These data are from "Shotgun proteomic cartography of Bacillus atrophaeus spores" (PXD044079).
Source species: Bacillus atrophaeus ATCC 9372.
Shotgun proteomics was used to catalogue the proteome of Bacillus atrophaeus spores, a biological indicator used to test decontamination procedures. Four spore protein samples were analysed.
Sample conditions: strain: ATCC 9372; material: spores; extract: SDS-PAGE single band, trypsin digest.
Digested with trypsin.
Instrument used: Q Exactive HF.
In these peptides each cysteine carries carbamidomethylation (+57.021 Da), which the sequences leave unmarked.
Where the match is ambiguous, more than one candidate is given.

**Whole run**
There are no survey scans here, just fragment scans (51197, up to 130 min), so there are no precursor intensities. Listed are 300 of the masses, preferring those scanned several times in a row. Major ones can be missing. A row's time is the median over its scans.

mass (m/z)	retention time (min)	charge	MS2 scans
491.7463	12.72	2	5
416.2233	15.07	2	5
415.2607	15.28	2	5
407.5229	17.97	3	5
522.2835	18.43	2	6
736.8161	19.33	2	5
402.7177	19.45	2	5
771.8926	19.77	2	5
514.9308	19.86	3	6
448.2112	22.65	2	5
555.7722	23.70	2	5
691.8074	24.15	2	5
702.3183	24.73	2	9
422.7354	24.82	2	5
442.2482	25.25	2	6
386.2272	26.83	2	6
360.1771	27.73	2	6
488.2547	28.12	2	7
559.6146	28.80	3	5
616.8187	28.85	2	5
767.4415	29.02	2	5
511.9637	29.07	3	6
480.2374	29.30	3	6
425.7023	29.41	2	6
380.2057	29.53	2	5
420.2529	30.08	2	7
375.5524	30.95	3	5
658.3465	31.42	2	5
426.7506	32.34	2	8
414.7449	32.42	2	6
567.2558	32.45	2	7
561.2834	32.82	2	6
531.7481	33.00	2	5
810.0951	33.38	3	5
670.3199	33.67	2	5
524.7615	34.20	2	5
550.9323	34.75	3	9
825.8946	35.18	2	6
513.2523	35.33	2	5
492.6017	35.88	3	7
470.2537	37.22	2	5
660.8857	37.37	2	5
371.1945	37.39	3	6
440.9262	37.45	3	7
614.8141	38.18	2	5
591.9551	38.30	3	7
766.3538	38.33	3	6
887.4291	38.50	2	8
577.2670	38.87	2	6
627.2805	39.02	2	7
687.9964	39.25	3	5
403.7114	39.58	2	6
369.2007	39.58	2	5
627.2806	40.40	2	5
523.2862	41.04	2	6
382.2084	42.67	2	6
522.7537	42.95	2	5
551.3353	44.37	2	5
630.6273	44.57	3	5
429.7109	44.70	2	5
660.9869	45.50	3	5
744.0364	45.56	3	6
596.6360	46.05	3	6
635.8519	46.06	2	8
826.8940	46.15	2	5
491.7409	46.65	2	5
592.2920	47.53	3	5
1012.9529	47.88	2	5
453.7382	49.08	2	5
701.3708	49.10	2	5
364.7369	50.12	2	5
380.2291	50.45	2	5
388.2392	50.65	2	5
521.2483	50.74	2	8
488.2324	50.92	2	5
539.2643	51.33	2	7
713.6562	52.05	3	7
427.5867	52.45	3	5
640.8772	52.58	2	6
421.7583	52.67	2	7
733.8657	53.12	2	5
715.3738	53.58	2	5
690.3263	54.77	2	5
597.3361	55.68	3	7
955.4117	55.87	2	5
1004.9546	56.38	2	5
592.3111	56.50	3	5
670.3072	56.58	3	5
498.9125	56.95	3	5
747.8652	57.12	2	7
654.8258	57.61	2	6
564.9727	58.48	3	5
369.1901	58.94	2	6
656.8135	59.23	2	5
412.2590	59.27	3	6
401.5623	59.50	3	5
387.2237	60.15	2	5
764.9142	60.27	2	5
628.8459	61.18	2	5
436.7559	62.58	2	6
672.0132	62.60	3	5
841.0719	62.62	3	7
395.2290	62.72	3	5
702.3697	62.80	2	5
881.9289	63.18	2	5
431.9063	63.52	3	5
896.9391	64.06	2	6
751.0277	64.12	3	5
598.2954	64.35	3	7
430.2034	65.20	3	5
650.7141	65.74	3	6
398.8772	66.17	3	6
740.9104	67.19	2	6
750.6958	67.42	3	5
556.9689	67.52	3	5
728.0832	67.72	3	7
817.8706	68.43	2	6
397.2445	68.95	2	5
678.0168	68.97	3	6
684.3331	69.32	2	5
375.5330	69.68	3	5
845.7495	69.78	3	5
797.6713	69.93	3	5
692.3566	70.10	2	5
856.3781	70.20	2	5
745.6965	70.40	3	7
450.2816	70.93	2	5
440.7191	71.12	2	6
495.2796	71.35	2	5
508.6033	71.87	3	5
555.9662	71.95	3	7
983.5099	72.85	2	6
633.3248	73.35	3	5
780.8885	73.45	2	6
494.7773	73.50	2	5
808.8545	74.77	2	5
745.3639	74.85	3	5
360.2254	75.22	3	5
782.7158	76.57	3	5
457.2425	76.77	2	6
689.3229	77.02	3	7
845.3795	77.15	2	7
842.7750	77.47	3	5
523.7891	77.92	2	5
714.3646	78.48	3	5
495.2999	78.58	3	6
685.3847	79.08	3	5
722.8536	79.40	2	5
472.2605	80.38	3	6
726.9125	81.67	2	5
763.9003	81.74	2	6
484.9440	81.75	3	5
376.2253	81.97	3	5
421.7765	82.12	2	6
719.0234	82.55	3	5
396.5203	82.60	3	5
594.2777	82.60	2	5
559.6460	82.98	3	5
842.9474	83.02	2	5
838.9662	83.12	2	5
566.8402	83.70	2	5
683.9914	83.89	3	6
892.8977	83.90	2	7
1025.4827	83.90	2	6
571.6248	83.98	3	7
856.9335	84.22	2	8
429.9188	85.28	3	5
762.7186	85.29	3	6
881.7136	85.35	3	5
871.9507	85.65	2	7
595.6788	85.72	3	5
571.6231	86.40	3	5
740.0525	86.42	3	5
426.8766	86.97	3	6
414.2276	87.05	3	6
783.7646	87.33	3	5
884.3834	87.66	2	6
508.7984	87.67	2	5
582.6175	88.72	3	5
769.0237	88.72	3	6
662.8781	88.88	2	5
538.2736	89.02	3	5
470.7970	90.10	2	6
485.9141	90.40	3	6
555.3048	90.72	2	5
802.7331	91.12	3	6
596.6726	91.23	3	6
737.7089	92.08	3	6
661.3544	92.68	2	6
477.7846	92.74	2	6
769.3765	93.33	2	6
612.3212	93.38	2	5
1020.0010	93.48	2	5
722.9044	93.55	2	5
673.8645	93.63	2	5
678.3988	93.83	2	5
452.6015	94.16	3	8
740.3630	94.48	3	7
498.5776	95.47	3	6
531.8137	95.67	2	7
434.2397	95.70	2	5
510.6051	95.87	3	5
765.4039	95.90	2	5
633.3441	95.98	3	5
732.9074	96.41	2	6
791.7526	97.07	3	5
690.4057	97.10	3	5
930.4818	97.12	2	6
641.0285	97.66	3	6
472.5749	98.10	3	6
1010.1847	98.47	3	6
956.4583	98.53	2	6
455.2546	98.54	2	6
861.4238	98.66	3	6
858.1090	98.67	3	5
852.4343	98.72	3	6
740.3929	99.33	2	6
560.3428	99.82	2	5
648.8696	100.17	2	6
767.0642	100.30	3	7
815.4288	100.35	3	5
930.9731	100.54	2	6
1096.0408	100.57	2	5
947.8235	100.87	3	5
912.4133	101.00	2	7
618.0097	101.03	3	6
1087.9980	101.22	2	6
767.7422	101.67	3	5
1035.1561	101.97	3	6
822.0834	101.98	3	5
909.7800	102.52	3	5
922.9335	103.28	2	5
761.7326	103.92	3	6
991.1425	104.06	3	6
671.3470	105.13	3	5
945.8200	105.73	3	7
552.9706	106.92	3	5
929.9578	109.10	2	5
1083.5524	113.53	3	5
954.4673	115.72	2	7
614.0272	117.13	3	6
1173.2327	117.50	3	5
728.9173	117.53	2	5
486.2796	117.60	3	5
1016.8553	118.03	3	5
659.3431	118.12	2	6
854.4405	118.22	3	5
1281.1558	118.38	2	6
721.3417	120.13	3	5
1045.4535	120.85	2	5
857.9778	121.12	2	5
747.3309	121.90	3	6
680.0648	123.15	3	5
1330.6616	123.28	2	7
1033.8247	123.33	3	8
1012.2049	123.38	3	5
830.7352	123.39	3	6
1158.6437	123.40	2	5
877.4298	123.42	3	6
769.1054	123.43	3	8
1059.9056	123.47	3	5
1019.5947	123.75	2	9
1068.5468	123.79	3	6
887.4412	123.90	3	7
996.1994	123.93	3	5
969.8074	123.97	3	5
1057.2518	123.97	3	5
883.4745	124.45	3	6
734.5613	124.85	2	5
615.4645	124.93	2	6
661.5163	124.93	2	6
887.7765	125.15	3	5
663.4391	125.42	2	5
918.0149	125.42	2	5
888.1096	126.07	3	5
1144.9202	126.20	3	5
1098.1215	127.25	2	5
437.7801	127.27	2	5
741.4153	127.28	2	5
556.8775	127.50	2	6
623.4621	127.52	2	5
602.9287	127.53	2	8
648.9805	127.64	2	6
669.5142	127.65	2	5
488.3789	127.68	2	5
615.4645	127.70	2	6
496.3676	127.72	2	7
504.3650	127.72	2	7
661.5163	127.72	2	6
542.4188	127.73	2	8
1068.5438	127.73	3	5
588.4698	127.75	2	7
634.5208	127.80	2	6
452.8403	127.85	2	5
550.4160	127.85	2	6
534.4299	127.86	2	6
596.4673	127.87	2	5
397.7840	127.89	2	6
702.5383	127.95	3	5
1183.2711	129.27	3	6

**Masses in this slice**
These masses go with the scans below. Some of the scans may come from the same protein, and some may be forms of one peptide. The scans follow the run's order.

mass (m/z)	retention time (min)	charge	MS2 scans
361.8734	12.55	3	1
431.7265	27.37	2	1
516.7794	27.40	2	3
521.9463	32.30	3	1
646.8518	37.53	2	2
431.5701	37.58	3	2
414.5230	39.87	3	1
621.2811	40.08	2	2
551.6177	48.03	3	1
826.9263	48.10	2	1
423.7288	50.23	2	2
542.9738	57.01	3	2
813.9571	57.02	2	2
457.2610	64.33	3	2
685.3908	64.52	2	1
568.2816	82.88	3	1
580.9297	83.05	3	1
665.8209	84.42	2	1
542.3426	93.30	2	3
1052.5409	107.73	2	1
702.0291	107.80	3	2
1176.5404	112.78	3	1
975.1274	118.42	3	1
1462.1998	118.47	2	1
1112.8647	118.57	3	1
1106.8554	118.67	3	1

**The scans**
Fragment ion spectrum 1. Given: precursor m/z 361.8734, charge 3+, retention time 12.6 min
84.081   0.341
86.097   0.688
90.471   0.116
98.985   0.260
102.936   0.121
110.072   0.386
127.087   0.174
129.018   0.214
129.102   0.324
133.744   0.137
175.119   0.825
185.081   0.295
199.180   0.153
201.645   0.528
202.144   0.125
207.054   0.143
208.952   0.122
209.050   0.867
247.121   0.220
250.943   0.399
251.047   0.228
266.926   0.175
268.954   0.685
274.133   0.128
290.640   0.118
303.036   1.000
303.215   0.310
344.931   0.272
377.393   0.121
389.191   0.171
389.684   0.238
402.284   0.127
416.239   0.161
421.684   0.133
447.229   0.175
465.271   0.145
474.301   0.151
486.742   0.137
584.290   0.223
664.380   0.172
Likeliest peptide: GPHKFDVKR
Posterior probability: 0.99
Other candidates: none
Explained peaks:
| m/z | ion |
|---|---|
| 175.119 | y1 |
| 303.215 | y2 |
| 402.284 | y3 |
| 201.645 | y3++ |
| 664.380 | y5 |
| 465.271 | y7++ |
| 274.133 | b3-H2O |
| 127.087 | a2 |
| 84.081 | immonium K-NH3 |
| 110.072 | immonium H |
| 202.144 | y3++ M+1 |

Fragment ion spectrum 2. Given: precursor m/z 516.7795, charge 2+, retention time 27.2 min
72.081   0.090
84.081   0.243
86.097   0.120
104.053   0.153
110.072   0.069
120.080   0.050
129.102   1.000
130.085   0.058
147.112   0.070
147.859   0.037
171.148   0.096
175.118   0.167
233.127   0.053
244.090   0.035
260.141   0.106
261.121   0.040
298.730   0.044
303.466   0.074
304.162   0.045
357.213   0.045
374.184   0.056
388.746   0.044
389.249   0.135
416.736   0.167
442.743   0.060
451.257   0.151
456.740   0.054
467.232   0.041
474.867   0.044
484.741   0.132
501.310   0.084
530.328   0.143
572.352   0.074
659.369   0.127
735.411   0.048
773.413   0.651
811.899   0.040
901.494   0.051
Likeliest peptide: MKNEIIER
Posterior probability: 0.99
Other candidates: none
Explained peaks:
| m/z | ion |
|---|---|
| 175.118 | y1 |
| 304.162 | y2 |
| 530.328 | y4 |
| 659.369 | y5 |
| 773.413 | y6 |
| 451.257 | y7++ |
| 260.141 | b2 |
| 374.184 | b3 |
| 442.743 | y7-NH3++ |
| 84.081 | immonium K-NH3 |
| 86.097 | immonium L/I |
| 104.053 | immonium M |

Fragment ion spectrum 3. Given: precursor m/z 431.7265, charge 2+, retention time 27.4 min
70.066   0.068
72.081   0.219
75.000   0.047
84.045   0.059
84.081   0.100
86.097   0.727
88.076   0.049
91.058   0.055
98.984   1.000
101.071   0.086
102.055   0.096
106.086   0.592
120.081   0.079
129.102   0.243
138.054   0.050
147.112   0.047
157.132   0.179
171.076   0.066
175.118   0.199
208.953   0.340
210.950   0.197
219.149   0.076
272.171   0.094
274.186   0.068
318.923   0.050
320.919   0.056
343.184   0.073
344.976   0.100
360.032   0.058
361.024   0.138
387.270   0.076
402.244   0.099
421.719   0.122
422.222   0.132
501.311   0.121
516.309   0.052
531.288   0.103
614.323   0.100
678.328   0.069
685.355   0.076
Likeliest peptide: IAM[+15.9949]ELNR
Posterior probability: 0.99
Other candidates: none
Explained peaks:
| m/z | ion |
|---|---|
| 175.118 | y1 |
| 402.244 | y3 |
| 531.288 | y4 |
| 678.328 | y5 |
| 614.323 | y5-CH4SO |
| 157.132 | a2 |
| 84.045 | immonium E-H2O |
| 86.097 | immonium L/I |
| 102.055 | immonium E |

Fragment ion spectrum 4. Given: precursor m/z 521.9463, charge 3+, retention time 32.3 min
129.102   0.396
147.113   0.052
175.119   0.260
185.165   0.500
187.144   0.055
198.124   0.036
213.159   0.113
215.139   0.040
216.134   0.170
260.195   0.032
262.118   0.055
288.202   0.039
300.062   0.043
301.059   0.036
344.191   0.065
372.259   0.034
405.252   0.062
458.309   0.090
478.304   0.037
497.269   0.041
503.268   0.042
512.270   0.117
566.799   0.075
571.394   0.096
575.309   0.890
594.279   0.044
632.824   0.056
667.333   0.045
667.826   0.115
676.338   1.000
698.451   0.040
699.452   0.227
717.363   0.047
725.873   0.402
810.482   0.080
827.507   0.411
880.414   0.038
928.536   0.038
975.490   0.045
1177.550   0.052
Likeliest peptide: IVSDLRNQYGKDR
Posterior probability: 0.99
Other candidates: none
Explained peaks:
| m/z | ion |
|---|---|
| 175.119 | y1 |
| 575.309 | y9++ |
| 632.824 | y10++ |
| 676.338 | y11++ |
| 725.873 | y12++ |
| 213.159 | b2 |
| 566.799 | y9-NH3++ |
| 667.333 | y11-H2O++ |
| 667.826 | y11-NH3++ |
| 717.363 | y12-NH3++ |
| 185.165 | a2 |
Apparently also in the isolation window: SKQQLAVLR, charge 2, m/z 521.82; its peaks: b2 216.134, y2 288.202, b3 344.191, y4 458.309, y5 571.394, y6 699.452, y7 827.507

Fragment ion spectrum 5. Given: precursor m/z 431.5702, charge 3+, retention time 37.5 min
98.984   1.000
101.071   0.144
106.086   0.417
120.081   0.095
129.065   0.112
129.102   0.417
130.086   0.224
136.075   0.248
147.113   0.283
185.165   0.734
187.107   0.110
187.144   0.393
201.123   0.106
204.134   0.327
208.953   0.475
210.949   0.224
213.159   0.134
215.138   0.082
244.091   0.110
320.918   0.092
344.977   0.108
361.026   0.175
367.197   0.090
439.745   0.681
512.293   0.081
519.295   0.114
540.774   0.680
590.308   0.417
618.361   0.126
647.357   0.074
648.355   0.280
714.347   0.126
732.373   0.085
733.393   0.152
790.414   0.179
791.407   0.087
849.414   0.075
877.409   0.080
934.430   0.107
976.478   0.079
Relative to scan 4, this peptide measures about 271.13 Da lighter. Shared peaks include scan 4's b2. Shifted by that mass, divided by the ion's charge: scan 4's y9++ to 439.745 (y7++ here), y11++ to 540.774 (y9++ here), y12++ to 590.308 (y10++ here).
Likeliest peptide: IVSDLRNQYGK
Posterior probability: 0.99
Other candidates: none
Explained peaks:
| m/z | ion |
|---|---|
| 147.113 | y1 |
| 204.134 | y2 |
| 367.197 | y3 |
| 439.745 | y7++ |
| 540.774 | y9++ |
| 590.308 | y10++ |
| 213.159 | b2 |
| 129.102 | y1-H2O |
| 130.086 | y1-NH3 |
| 187.107 | y2-NH3 |
| 976.478 | y8-NH3 |
| 185.165 | a2 |
| 512.293 | internal LRNQ |
| 101.071 | immonium Q |
| 136.075 | immonium Y |

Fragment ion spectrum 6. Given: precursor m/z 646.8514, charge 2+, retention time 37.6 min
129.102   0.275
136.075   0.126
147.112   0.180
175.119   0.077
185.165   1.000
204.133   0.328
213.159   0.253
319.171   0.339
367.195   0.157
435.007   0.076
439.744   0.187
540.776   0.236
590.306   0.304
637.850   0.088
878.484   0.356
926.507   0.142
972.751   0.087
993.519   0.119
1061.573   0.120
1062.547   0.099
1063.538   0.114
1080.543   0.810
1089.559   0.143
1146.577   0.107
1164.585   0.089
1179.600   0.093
The same neutral mass as scan 5, in a different charge state and at about the same time. The peaks in common include that scan's b2, y1, y2, y3, y7++, y9++ and y10++.
Likeliest peptide: IVSDLRNQYGK
Posterior probability: 0.99
Other candidates: none
Explained peaks:
| m/z | ion |
|---|---|
| 147.112 | y1 |
| 204.133 | y2 |
| 367.195 | y3 |
| 878.484 | y7 |
| 439.744 | y7++ |
| 993.519 | y8 |
| 1080.543 | y9 |
| 540.776 | y9++ |
| 1179.600 | y10 |
| 590.306 | y10++ |
| 213.159 | b2 |
| 926.507 | b8 |
| 1089.559 | b9 |
| 1146.577 | b10 |
| 129.102 | y1-H2O |
| 1062.547 | y9-H2O |
| 185.165 | a2 |
| 1061.573 | a9 |
| 637.850 | precursor-H2O++ |
| 136.075 | immonium Y |

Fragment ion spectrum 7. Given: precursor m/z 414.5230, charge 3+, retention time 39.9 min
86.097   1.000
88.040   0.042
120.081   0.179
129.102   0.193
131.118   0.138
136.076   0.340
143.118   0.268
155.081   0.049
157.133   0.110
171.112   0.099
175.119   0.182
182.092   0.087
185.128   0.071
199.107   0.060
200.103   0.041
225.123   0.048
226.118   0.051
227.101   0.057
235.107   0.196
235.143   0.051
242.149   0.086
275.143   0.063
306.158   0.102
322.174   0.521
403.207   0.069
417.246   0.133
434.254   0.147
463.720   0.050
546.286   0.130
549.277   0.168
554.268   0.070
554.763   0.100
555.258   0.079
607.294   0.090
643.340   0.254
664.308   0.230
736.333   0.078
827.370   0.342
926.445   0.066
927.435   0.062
Likeliest peptide: DFDKEGFNNR
Posterior probability: 0.90
Other candidates: none
Explained peaks:
| m/z | ion |
|---|---|
| 175.119 | y1 |
| 403.207 | y3 |
| 607.294 | y5 |
| 736.333 | y6 |
| 554.763 | y9-H2O++ |
| 555.258 | y9-NH3++ |
| 88.040 | a1 |
| 235.107 | a2 |
| 120.081 | immonium F |
Apparently also in the isolation window: IQAVYDDKMR, charge 3, m/z 413.54; its peaks: b2 242.149, y2 306.158, y3 434.254, y5 664.308, y6 827.370, y7 926.445

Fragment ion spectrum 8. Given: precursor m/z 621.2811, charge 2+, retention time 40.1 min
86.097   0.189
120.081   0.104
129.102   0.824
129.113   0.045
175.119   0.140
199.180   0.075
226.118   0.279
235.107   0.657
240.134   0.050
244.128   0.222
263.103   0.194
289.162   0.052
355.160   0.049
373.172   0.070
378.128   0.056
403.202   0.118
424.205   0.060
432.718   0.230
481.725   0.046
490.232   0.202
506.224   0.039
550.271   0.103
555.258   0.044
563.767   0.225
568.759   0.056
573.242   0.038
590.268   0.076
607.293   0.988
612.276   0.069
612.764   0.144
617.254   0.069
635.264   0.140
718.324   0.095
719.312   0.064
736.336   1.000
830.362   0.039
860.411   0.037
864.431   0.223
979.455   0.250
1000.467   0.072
The same neutral mass as scan 7, at another charge and at about the same time. The peaks in common include that scan's y1, y3, y5 and y6.
Likeliest peptide: DFDKEGFNNR
Posterior probability: 0.99
Other candidates: none
Explained peaks:
| m/z | ion |
|---|---|
| 175.119 | y1 |
| 289.162 | y2 |
| 403.202 | y3 |
| 550.271 | y4 |
| 607.293 | y5 |
| 736.336 | y6 |
| 864.431 | y7 |
| 432.718 | y7++ |
| 979.455 | y8 |
| 490.232 | y8++ |
| 563.767 | y9++ |
| 263.103 | b2 |
| 378.128 | b3 |
| 506.224 | b4 |
| 635.264 | b5 |
| 590.268 | y5-NH3 |
| 718.324 | y6-H2O |
| 719.312 | y6-NH3 |
| 424.205 | y7-NH3++ |
| 555.258 | y9-NH3++ |
| 617.254 | b5-H2O |
| 235.107 | a2 |
| 612.276 | precursor-H2O++ |
| 612.764 | precursor-NH3++ |
| 244.128 | internal DK |
| 355.160 | internal DKE-H2O |
| 373.172 | internal DKE |
| 120.081 | immonium F |
| 129.113 | immonium R |

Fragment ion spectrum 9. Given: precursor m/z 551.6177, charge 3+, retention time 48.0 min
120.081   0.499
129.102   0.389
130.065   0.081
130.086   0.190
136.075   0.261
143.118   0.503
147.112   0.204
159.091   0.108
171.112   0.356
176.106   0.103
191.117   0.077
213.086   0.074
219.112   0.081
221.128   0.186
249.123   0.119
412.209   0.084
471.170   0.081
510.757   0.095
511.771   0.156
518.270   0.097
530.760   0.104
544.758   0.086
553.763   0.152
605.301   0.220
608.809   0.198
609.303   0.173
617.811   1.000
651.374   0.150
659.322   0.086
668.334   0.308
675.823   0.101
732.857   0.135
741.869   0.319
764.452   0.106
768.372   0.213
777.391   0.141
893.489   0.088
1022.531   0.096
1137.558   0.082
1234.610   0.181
Likeliest peptide: VAFTPDEEIGRGPHK
Posterior probability: 0.99
Other candidates: none
Explained peaks:
| m/z | ion |
|---|---|
| 147.112 | y1 |
| 191.117 | y3++ |
| 651.374 | y6 |
| 764.452 | y7 |
| 893.489 | y8 |
| 1022.531 | y9 |
| 511.771 | y9++ |
| 1137.558 | y10 |
| 1234.610 | y11 |
| 617.811 | y11++ |
| 668.334 | y12++ |
| 741.869 | y13++ |
| 777.391 | y14++ |
| 171.112 | b2 |
| 129.102 | y1-H2O |
| 130.086 | y1-NH3 |
| 608.809 | y11-H2O++ |
| 609.303 | y11-NH3++ |
| 659.322 | y12-H2O++ |
| 732.857 | y13-H2O++ |
| 768.372 | y14-H2O++ |
| 143.118 | a2 |
| 213.086 | internal PD |
| 219.112 | internal AF |
| 221.128 | internal FT-CO |
| 249.123 | internal FT |
| 471.170 | internal PDEE |
| 120.081 | immonium F |

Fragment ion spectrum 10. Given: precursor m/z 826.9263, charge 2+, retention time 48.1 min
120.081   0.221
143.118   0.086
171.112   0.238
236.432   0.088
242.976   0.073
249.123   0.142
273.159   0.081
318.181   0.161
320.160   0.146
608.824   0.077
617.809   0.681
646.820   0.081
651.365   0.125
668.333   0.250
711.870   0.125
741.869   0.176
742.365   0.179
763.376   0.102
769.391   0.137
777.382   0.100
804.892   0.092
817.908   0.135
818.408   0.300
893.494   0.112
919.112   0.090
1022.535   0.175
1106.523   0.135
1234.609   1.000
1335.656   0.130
Same neutral mass as scan 9, at another charge and at about the same time. Shared peaks include that scan's y6, y8, y9, y11, y11++, y12++, y13++ and y14++.
Likeliest peptide: VAFTPDEEIGRGPHK
Posterior probability: 0.99
Other candidates: none
Explained peaks:
| m/z | ion |
|---|---|
| 651.365 | y6 |
| 893.494 | y8 |
| 1022.535 | y9 |
| 1234.609 | y11 |
| 617.809 | y11++ |
| 1335.656 | y12 |
| 668.333 | y12++ |
| 741.869 | y13++ |
| 777.382 | y14++ |
| 171.112 | b2 |
| 318.181 | b3 |
| 143.118 | a2 |
| 817.908 | precursor-H2O++ |
| 818.408 | precursor-NH3++ |
| 249.123 | internal FT |
| 320.160 | internal AFT |
| 120.081 | immonium F |
| 742.365 | y13++ M+1 |

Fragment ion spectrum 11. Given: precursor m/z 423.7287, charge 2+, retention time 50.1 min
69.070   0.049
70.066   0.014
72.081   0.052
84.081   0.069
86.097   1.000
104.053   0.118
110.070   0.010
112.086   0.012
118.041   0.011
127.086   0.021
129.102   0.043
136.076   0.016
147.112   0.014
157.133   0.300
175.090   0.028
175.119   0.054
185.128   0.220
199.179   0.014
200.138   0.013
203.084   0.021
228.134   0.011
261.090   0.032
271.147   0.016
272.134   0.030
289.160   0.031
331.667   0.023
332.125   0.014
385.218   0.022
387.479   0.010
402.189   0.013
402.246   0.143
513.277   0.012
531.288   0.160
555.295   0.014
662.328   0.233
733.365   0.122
Compared with scan 3, this peptide measures about 16.00 Da lighter. Recurring here: that scan's y1, y3 and y4. Moved by the same mass: scan 3's y5 to 662.328.
Likeliest peptide: IAMELNR
Posterior probability: 0.99
Other candidates: none
Explained peaks:
| m/z | ion |
|---|---|
| 175.119 | y1 |
| 289.160 | y2 |
| 402.246 | y3 |
| 531.288 | y4 |
| 662.328 | y5 |
| 331.667 | y5++ |
| 733.365 | y6 |
| 185.128 | b2 |
| 272.134 | y2-NH3 |
| 385.218 | y3-NH3 |
| 513.277 | y4-H2O |
| 157.133 | a2 |
| 175.090 | internal AM-CO |
| 200.138 | internal LN-CO |
| 203.084 | internal AM |
| 228.134 | internal LN |
| 261.090 | internal ME |
| 332.125 | internal AME |
| 86.097 | immonium L/I |
| 104.053 | immonium M |
| 112.086 | immonium R-NH3 |

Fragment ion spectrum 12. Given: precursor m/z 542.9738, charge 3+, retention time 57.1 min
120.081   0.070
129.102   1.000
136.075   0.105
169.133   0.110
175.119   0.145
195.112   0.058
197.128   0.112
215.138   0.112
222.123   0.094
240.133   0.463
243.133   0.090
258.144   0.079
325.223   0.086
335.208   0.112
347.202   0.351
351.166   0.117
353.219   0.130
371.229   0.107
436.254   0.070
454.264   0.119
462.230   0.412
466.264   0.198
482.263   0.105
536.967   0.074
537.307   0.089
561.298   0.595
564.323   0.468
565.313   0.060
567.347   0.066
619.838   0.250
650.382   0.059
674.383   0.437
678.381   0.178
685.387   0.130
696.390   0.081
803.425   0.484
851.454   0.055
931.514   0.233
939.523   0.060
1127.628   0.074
Likeliest peptide: EKIEPVKEIVDTAR
Posterior probability: 0.99
Other candidates: none
Explained peaks:
| m/z | ion |
|---|---|
| 175.119 | y1 |
| 347.202 | y3 |
| 462.230 | y4 |
| 561.298 | y5 |
| 674.383 | y6 |
| 803.425 | y7 |
| 931.514 | y8 |
| 466.264 | y8++ |
| 564.323 | y10++ |
| 685.387 | y12++ |
| 258.144 | b2 |
| 371.229 | b3 |
| 696.390 | b6 |
| 619.838 | y11-H2O++ |
| 240.133 | b2-H2O |
| 353.219 | b3-H2O |
| 482.263 | b4-H2O |
| 678.381 | b6-H2O |
| 536.967 | precursor-H2O+++ |
| 169.133 | internal PV-CO |
| 197.128 | internal PV |
| 215.138 | internal IE-CO |
| 243.133 | internal IE |
| 325.223 | internal PVK |
| 454.264 | internal EPVK |
| 567.347 | internal PVKEI |
| 537.307 | precursor-H2O+++ M+1 |

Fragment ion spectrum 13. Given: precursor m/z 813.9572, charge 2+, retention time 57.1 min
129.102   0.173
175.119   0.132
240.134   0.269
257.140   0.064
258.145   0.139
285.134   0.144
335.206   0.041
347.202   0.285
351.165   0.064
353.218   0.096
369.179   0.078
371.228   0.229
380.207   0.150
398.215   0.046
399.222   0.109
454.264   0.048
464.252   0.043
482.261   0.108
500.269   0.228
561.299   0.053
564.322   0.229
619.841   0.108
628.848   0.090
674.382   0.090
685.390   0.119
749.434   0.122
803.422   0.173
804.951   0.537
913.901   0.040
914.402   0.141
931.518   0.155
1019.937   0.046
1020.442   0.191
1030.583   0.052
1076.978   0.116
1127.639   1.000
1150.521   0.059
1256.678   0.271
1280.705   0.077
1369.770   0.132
The same neutral mass as scan 12, at another charge and at about the same time. Shared peaks include scan 12's y1, y3, y5, y6, y7, y8, y10++ and y12++.
Likeliest peptide: EKIEPVKEIVDTAR
Posterior probability: 0.99
Other candidates: none
Explained peaks:
| m/z | ion |
|---|---|
| 175.119 | y1 |
| 347.202 | y3 |
| 561.299 | y5 |
| 674.382 | y6 |
| 803.422 | y7 |
| 931.518 | y8 |
| 1030.583 | y9 |
| 1127.639 | y10 |
| 564.322 | y10++ |
| 1256.678 | y11 |
| 628.848 | y11++ |
| 1369.770 | y12 |
| 685.390 | y12++ |
| 749.434 | y13++ |
| 258.145 | b2 |
| 371.228 | b3 |
| 500.269 | b4 |
| 1280.705 | b11 |
| 619.841 | y11-H2O++ |
| 240.134 | b2-H2O |
| 353.218 | b3-H2O |
| 482.261 | b4-H2O |
| 804.951 | precursor-H2O++ |
| 454.264 | internal EPVK |

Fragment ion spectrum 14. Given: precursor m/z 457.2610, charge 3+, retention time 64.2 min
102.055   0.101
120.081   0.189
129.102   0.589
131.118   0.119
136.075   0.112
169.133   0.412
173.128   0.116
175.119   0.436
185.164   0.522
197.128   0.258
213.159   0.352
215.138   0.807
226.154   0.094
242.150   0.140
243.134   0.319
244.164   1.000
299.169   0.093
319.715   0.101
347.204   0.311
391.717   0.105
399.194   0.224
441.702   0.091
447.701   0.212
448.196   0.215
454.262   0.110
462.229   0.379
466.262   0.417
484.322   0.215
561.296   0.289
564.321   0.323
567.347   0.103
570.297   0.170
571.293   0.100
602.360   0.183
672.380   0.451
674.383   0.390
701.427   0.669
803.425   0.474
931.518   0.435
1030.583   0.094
Compared with scan 12, this peptide measures about 257.14 Da lighter. Shared peaks include that scan's y3, y4, y5, y6, y7, y8, y8++ and y10++.
Likeliest peptide: IEPVKEIVDTAR
Posterior probability: 0.99
Other candidates: none
Explained peaks:
| m/z | ion |
|---|---|
| 175.119 | y1 |
| 347.204 | y3 |
| 462.229 | y4 |
| 561.296 | y5 |
| 674.383 | y6 |
| 803.425 | y7 |
| 931.518 | y8 |
| 466.262 | y8++ |
| 1030.583 | y9 |
| 564.321 | y10++ |
| 243.134 | b2 |
| 567.347 | b5 |
| 215.138 | a2 |
| 169.133 | internal PV-CO |
| 185.164 | internal IV-CO |
| 197.128 | internal PV |
| 213.159 | internal IV |
| 454.262 | internal EPVK |
| 102.055 | immonium E |

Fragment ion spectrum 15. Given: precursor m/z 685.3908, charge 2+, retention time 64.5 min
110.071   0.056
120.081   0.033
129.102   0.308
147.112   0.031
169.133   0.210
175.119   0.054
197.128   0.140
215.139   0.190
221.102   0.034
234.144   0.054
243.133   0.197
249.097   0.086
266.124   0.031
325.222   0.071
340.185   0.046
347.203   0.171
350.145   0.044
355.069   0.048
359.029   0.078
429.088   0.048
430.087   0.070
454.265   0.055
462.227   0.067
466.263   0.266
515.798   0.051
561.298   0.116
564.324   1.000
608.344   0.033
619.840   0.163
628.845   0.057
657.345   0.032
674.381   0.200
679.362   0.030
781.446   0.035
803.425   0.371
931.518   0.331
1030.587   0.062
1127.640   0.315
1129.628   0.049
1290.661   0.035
Same neutral mass as scan 14, at another charge and at about the same time. Shared peaks include that scan's y4, y5, y6, y7, y8, y8++, y9 and y10++.
Likeliest peptide: IEPVKEIVDTAR
Posterior probability: 0.99
Other candidates: none
Explained peaks:
| m/z | ion |
|---|---|
| 175.119 | y1 |
| 347.203 | y3 |
| 462.227 | y4 |
| 561.298 | y5 |
| 674.381 | y6 |
| 803.425 | y7 |
| 931.518 | y8 |
| 466.263 | y8++ |
| 1030.587 | y9 |
| 515.798 | y9++ |
| 1127.640 | y10 |
| 564.324 | y10++ |
| 628.845 | y11++ |
| 243.133 | b2 |
| 340.185 | b3 |
| 619.840 | y11-H2O++ |
| 679.362 | b6-NH3 |
| 215.139 | a2 |
| 169.133 | internal PV-CO |
| 197.128 | internal PV |
| 325.222 | internal PVK |
| 454.265 | internal EPVK |

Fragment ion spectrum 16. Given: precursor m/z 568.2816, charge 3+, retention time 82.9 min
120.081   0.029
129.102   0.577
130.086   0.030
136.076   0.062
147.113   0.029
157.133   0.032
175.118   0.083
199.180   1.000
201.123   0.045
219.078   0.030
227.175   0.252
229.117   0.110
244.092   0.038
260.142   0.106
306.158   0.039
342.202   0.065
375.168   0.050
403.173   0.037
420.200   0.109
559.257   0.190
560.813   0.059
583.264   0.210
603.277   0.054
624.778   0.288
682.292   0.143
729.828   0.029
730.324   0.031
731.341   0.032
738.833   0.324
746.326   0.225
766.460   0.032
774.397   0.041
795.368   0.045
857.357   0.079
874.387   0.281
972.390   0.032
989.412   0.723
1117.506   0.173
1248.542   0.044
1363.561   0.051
Likeliest peptide: IILDMKDQYYNMR
Posterior probability: 0.99
Other candidates: none
Explained peaks:
| m/z | ion |
|---|---|
| 175.118 | y1 |
| 306.158 | y2 |
| 420.200 | y3 |
| 583.264 | y4 |
| 746.326 | y5 |
| 874.387 | y6 |
| 989.412 | y7 |
| 1117.506 | y8 |
| 559.257 | y8++ |
| 1248.542 | y9 |
| 624.778 | y9++ |
| 1363.561 | y10 |
| 682.292 | y10++ |
| 738.833 | y11++ |
| 795.368 | y12++ |
| 227.175 | b2 |
| 403.173 | y3-NH3 |
| 857.357 | y6-NH3 |
| 972.390 | y7-NH3 |
| 729.828 | y11-H2O++ |
| 730.324 | y11-NH3++ |
| 199.180 | a2 |
| 201.123 | internal LD-CO |
| 229.117 | internal LD |
| 244.092 | internal DQ |
| 260.142 | internal MK |
| 342.202 | internal ILD |
| 375.168 | internal DMK |
| 136.076 | immonium Y |

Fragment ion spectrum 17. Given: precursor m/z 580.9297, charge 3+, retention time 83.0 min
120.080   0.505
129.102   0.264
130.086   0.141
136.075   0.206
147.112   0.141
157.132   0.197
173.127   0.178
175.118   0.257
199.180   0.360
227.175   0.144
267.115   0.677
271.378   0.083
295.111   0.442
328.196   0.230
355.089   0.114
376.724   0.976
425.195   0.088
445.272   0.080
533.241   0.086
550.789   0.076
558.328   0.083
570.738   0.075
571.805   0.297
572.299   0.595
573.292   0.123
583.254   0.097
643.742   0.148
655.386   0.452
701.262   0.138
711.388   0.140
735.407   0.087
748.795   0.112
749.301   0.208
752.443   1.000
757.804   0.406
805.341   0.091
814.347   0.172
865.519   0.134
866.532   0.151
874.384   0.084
Against scan 16, the neutral mass is about 37.94 Da heavier. Recurring here: that scan's b2, y1 and y6. Moved by the same mass, divided by the ion's charge: that scan's y9++ to 643.742, y10++ to 701.262, y11++ to 757.804, y12++ to 814.347.
Likeliest peptide: IILDMKDQYYNMR with a calcium ion in place of two protons (+37.947 Da); the site is not settled
Posterior probability: 0.90
Other candidates: none
Explained peaks:
| m/z | ion |
|---|---|
| 175.118 | y1 |
| 874.384 | y6 |
| 643.742 | y9++ |
| 701.262 | y10++ |
| 757.804 | y11++ |
| 814.347 | y12++ |
| 227.175 | b2 |
| 748.795 | y11-H2O++ |
| 805.341 | y12-H2O++ |
| 425.195 | b7-H2O++ |
| 199.180 | a2 |
| 136.075 | immonium Y |

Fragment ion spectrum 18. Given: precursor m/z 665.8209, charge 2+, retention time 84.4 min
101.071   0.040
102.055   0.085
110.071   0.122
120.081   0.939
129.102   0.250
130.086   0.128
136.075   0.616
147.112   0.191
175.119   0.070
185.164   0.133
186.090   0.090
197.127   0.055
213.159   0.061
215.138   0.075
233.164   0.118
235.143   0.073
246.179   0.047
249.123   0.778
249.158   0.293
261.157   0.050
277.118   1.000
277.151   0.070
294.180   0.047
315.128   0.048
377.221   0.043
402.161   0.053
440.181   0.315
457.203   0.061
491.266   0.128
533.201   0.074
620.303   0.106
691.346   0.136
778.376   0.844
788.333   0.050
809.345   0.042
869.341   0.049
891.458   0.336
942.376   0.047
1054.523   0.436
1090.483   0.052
Likeliest peptide: FEYISAENMVK
Posterior probability: 0.99
Other candidates: none
Explained peaks:
| m/z | ion |
|---|---|
| 147.112 | y1 |
| 246.179 | y2 |
| 377.221 | y3 |
| 491.266 | y4 |
| 620.303 | y5 |
| 691.346 | y6 |
| 778.376 | y7 |
| 891.458 | y8 |
| 1054.523 | y9 |
| 277.118 | b2 |
| 440.181 | b3 |
| 129.102 | y1-H2O |
| 130.086 | y1-NH3 |
| 249.123 | a2 |
| 315.128 | internal AEN |
| 402.161 | internal SAEN |
| 102.055 | immonium E |
| 120.081 | immonium F |
| 136.075 | immonium Y |

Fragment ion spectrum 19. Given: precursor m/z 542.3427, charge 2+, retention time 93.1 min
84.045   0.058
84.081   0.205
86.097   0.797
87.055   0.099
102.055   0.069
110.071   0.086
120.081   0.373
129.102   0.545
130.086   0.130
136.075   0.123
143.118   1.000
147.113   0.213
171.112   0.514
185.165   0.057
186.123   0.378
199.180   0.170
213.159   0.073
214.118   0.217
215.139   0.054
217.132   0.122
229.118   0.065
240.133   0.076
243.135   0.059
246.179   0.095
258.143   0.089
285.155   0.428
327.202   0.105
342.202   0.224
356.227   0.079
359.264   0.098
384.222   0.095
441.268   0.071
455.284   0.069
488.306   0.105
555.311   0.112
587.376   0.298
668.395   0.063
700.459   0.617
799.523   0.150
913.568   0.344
Likeliest peptide: AVNVIVEIVK
Posterior probability: 0.99
Other candidates: none
Explained peaks:
| m/z | ion |
|---|---|
| 147.113 | y1 |
| 246.179 | y2 |
| 359.264 | y3 |
| 488.306 | y4 |
| 587.376 | y5 |
| 700.459 | y6 |
| 799.523 | y7 |
| 913.568 | y8 |
| 171.112 | b2 |
| 285.155 | b3 |
| 384.222 | b4 |
| 129.102 | y1-H2O |
| 130.086 | y1-NH3 |
| 143.118 | a2 |
| 356.227 | a4 |
| 185.165 | internal VI-CO |
| 186.123 | internal VN-CO |
| 213.159 | internal VI |
| 214.118 | internal VN |
| 215.139 | internal EI-CO |
| 229.118 | internal VE |
| 243.135 | internal EI |
| 327.202 | internal NVI |
| 342.202 | internal IVE |
| 441.268 | internal VIVE |
| 455.284 | internal IVEI |
| 84.045 | immonium E-H2O |
| 84.081 | immonium K-NH3 |
| 86.097 | immonium L/I |
| 87.055 | immonium N |
| 102.055 | immonium E |

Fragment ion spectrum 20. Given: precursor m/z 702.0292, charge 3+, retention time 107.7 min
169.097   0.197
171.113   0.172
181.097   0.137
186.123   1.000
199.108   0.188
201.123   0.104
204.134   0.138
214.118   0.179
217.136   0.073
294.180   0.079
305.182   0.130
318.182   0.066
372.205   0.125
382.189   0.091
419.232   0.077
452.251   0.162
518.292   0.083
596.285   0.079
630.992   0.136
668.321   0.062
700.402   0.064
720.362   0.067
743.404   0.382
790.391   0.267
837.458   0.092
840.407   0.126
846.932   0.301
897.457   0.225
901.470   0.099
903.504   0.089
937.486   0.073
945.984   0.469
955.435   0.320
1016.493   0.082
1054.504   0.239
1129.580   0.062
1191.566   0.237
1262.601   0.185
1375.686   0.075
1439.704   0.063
Likeliest peptide: NVPTIGFLAHVDTATDFTGK
Posterior probability: 0.99
Other candidates: none
Explained peaks:
| m/z | ion |
|---|---|
| 204.134 | y2 |
| 305.182 | y3 |
| 452.251 | y4 |
| 668.321 | y6 |
| 840.407 | y8 |
| 955.435 | y9 |
| 1054.504 | y10 |
| 1191.566 | y11 |
| 596.285 | y11++ |
| 1262.601 | y12 |
| 1375.686 | y13 |
| 790.391 | y15++ |
| 846.932 | y16++ |
| 897.457 | y17++ |
| 945.984 | y18++ |
| 630.992 | y18+++ |
| 214.118 | b2 |
| 186.123 | a2 |
| 171.113 | internal IG |
| 181.097 | internal PT-H2O |
| 199.108 | internal PT |
| 318.182 | internal IGF |

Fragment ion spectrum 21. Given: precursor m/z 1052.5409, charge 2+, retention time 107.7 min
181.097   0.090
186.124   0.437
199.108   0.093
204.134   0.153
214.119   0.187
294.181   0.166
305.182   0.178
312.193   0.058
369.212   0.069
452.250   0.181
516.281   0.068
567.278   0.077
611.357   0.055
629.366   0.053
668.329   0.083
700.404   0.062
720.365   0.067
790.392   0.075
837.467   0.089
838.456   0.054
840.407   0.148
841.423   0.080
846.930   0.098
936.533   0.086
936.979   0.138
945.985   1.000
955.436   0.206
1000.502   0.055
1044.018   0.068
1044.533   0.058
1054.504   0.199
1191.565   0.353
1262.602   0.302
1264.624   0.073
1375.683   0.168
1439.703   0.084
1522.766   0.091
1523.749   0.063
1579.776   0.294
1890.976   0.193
Same neutral mass as scan 20, in a different charge state and at about the same time. Shared peaks include scan 20's y9, y10, y11, y12, y13, y15++, y16++ and y18++.
Likeliest peptide: NVPTIGFLAHVDTATDFTGK
Posterior probability: 0.99
Other candidates: none
Explained peaks:
| m/z | ion |
|---|---|
| 204.134 | y2 |
| 305.182 | y3 |
| 452.250 | y4 |
| 567.278 | y5 |
| 668.329 | y6 |
| 840.407 | y8 |
| 955.436 | y9 |
| 1054.504 | y10 |
| 1191.565 | y11 |
| 1262.602 | y12 |
| 1375.683 | y13 |
| 1522.766 | y14 |
| 1579.776 | y15 |
| 790.392 | y15++ |
| 846.930 | y16++ |
| 1890.976 | y18 |
| 945.985 | y18++ |
| 214.119 | b2 |
| 936.979 | y18-H2O++ |
| 186.124 | a2 |
| 1044.018 | precursor-NH3++ |
| 181.097 | internal PT-H2O |
| 199.108 | internal PT |
| 294.181 | internal PTI-H2O |
| 312.193 | internal PTI |
| 369.212 | internal PTIG |
| 516.281 | internal PTIGF |
| 629.366 | internal PTIGFL |

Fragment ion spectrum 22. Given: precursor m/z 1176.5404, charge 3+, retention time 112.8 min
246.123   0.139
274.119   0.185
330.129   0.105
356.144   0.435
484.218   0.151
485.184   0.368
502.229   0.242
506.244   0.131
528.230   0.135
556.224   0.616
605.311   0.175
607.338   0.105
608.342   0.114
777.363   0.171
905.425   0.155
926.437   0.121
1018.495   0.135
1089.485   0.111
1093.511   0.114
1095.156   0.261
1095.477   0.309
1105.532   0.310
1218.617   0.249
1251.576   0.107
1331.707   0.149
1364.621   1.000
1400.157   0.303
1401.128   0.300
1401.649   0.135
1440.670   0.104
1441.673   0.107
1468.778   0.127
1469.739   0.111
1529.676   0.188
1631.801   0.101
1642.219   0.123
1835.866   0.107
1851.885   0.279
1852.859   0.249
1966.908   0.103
Likeliest peptide: MLPEEEAPESTEGYEGFYHLLSIQGDVEETK
Posterior probability: 0.90
Other candidates: none
Explained peaks:
| m/z | ion |
|---|---|
| 506.244 | y4 |
| 605.311 | y5 |
| 777.363 | y7 |
| 905.425 | y8 |
| 1018.495 | y9 |
| 1105.532 | y10 |
| 1218.617 | y11 |
| 1331.707 | y12 |
| 1468.778 | y13 |
| 1631.801 | y14 |
| 1251.576 | y22++ |
| 1364.621 | y24++ |
| 1400.157 | y25++ |
| 1642.219 | y29++ |
| 1095.156 | y29+++ |
| 1095.477 | b10-H2O |
| 330.129 | internal EEA |
| 356.144 | internal PEE |
| 485.184 | internal PEEE |
| 556.224 | internal PEEEA |

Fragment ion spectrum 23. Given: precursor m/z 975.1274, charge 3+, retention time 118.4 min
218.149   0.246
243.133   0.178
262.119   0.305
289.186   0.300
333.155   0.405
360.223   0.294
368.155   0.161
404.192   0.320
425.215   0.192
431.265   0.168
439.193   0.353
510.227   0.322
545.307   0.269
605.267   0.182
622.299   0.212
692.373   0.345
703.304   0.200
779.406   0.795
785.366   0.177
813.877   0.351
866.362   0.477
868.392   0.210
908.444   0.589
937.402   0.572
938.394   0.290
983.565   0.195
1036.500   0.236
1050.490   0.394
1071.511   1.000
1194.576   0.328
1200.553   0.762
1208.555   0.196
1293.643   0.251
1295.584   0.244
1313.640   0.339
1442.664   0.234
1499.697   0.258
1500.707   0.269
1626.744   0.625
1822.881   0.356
Likeliest peptide: FNAAFAYTVDGGPLGELEYESFNAAAAK
Posterior probability: 0.99
Other candidates: none
Explained peaks:
| m/z | ion |
|---|---|
| 218.149 | y2 |
| 289.186 | y3 |
| 360.223 | y4 |
| 431.265 | y5 |
| 545.307 | y6 |
| 692.373 | y7 |
| 779.406 | y8 |
| 908.444 | y9 |
| 1071.511 | y10 |
| 1200.553 | y11 |
| 1313.640 | y12 |
| 1442.664 | y13 |
| 1499.697 | y14 |
| 262.119 | b2 |
| 333.155 | b3 |
| 404.192 | b4 |
| 622.299 | b6 |
| 785.366 | b7 |
| 605.267 | b6-NH3 |
| 868.392 | b8-H2O |
| 243.133 | internal EL |
| 1500.707 | y14 M+1 |

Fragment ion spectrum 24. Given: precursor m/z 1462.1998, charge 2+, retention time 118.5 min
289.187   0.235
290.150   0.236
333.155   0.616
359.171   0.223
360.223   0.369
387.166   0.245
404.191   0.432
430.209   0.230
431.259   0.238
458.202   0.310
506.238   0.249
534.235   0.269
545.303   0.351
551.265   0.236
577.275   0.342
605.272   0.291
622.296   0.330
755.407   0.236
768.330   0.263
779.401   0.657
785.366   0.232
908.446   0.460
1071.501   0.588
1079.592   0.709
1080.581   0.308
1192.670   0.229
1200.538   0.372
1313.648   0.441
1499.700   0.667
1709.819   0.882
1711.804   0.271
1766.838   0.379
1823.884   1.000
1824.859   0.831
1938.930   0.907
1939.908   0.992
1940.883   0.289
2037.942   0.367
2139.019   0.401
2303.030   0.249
The same neutral mass as scan 23, in a different charge state and at about the same time. Shared peaks include scan 23's y5, y6, y8, y9, y10, y11, y12 and y14.
Likeliest peptide: FNAAFAYTVDGGPLGELEYESFNAAAAK
Posterior probability: 0.98
Other candidates: none
Explained peaks:
| m/z | ion |
|---|---|
| 289.187 | y3 |
| 360.223 | y4 |
| 431.259 | y5 |
| 545.303 | y6 |
| 779.401 | y8 |
| 908.446 | y9 |
| 1071.501 | y10 |
| 1200.538 | y11 |
| 1313.648 | y12 |
| 1499.700 | y14 |
| 1709.819 | y16 |
| 1766.838 | y17 |
| 1823.884 | y18 |
| 1938.930 | y19 |
| 2037.942 | y20 |
| 2139.019 | y21 |
| 333.155 | b3 |
| 404.191 | b4 |
| 551.265 | b5 |
| 622.296 | b6 |
| 785.366 | b7 |
| 387.166 | b4-NH3 |
| 534.235 | b5-NH3 |
| 605.272 | b6-NH3 |
| 768.330 | b7-NH3 |
| 290.150 | internal AAF |

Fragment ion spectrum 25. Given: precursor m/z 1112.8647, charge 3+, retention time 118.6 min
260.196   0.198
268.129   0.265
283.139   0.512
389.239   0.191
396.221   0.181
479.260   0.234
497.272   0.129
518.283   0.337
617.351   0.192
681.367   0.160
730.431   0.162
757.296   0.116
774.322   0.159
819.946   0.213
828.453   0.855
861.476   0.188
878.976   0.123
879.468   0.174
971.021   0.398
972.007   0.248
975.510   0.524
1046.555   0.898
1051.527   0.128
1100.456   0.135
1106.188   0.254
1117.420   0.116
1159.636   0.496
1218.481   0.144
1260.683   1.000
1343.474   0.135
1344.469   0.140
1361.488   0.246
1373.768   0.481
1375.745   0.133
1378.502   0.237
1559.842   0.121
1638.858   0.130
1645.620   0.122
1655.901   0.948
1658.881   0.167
Likeliest peptide: VDTQSNENNDTCP[+15.9949]STPGQLTLANMLVEELK isolated at M+2
Posterior probability: 0.90
Other candidates: none
Explained peaks:
| m/z | ion |
|---|---|
| 260.196 | y2 |
| 389.239 | y3 |
| 518.283 | y4 |
| 617.351 | y5 |
| 730.431 | y6 |
| 861.476 | y7 |
| 975.510 | y8 |
| 1046.555 | y9 |
| 1159.636 | y10 |
| 1260.683 | y11 |
| 1373.768 | y12 |
| 1655.901 | y15 |
| 828.453 | y15++ |
| 878.976 | y16++ |
| 774.322 | b7 |
| 1117.420 | b10 |
| 1218.481 | b11 |
| 1378.502 | b12 |
| 479.260 | y8-H2O++ |
| 1638.858 | y15-NH3 |
| 819.946 | y15-NH3++ |
| 757.296 | b7-NH3 |
| 1361.488 | b12-NH3 |
| 1106.188 | precursor-H2O+++ |
| 283.139 | internal PGQ |
| 396.221 | internal PGQL |
| 497.272 | internal PGQLT |

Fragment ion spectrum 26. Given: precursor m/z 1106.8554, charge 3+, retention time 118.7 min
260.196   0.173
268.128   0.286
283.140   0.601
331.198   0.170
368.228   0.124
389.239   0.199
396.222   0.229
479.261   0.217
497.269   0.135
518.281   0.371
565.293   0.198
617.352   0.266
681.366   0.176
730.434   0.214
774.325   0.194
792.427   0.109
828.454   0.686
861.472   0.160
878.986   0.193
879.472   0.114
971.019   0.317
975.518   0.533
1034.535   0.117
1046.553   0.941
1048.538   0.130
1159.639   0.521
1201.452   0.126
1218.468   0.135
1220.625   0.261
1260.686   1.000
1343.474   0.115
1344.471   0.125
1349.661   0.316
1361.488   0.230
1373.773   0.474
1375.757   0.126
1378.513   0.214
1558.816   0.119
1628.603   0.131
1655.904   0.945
Likeliest peptide: VDTQSNENNDTCPSTPGQLTLANMLVEELK
Posterior probability: 0.99
Other candidates: none
Explained peaks:
| m/z | ion |
|---|---|
| 260.196 | y2 |
| 389.239 | y3 |
| 518.281 | y4 |
| 617.352 | y5 |
| 730.434 | y6 |
| 861.472 | y7 |
| 975.518 | y8 |
| 1046.553 | y9 |
| 1159.639 | y10 |
| 1260.686 | y11 |
| 1373.773 | y12 |
| 1655.904 | y15 |
| 828.454 | y15++ |
| 878.986 | y16++ |
| 971.019 | y18++ |
| 774.325 | b7 |
| 1378.513 | b12 |
| 479.261 | y8-H2O++ |
| 1201.452 | b11-NH3 |
| 1361.488 | b12-NH3 |
| 283.140 | internal PGQ |
| 396.222 | internal PGQL |
| 497.269 | internal PGQLT |

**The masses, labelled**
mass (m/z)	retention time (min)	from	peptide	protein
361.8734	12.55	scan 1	GPHKFDVKR	pepT
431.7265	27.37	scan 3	IAM[+15.9949]ELNR	pepT
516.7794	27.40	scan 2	MKNEIIER	pepT
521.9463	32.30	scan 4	IVSDLRNQYGKDR	pepT
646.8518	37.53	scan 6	IVSDLRNQYGK	pepT
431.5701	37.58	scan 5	IVSDLRNQYGK	pepT
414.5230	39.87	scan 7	DFDKEGFNNR	pepT
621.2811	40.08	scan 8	DFDKEGFNNR	pepT
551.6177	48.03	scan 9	VAFTPDEEIGRGPHK	pepT
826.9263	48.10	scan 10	VAFTPDEEIGRGPHK	pepT
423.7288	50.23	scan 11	IAMELNR	pepT
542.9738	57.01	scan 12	EKIEPVKEIVDTAR	pepT
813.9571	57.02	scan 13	EKIEPVKEIVDTAR	pepT
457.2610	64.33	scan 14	IEPVKEIVDTAR	pepT
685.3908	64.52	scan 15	IEPVKEIVDTAR	pepT
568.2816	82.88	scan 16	IILDMKDQYYNMR	pepT
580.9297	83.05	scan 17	IILDMKDQYYNMR with a calcium ion in place of two protons (+37.947 Da) (unlocalised)	pepT
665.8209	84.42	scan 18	FEYISAENMVK	pepT
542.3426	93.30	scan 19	AVNVIVEIVK	pepT
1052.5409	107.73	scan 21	NVPTIGFLAHVDTATDFTGK	pepT
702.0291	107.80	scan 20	NVPTIGFLAHVDTATDFTGK	pepT
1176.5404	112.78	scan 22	MLPEEEAPESTEGYEGFYHLLSIQGDVEETK	pepT
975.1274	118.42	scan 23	FNAAFAYTVDGGPLGELEYESFNAAAAK	pepT
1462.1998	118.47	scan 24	FNAAFAYTVDGGPLGELEYESFNAAAAK	pepT
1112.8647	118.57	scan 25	VDTQSNENNDTCP[+15.9949]STPGQLTLANMLVEELK isolated at M+2	pepT
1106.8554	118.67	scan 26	VDTQSNENNDTCPSTPGQLTLANMLVEELK	pepT

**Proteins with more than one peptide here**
- Scans 1, 2, 3, 4, 5, 6, 7, 8, 9, 10, 11, 12, 13, 14, 15, 16, 17, 18, 19, 20, 21, 22, 23, 24, 25 and 26: 16 peptides of Peptidase T (pepT, A0ABM5M2F4). These scans cover residues 1-8, 15-44, 70-89, 170-217, 240-277, 284-293, 300-339 and 384-404 of its 410 residues.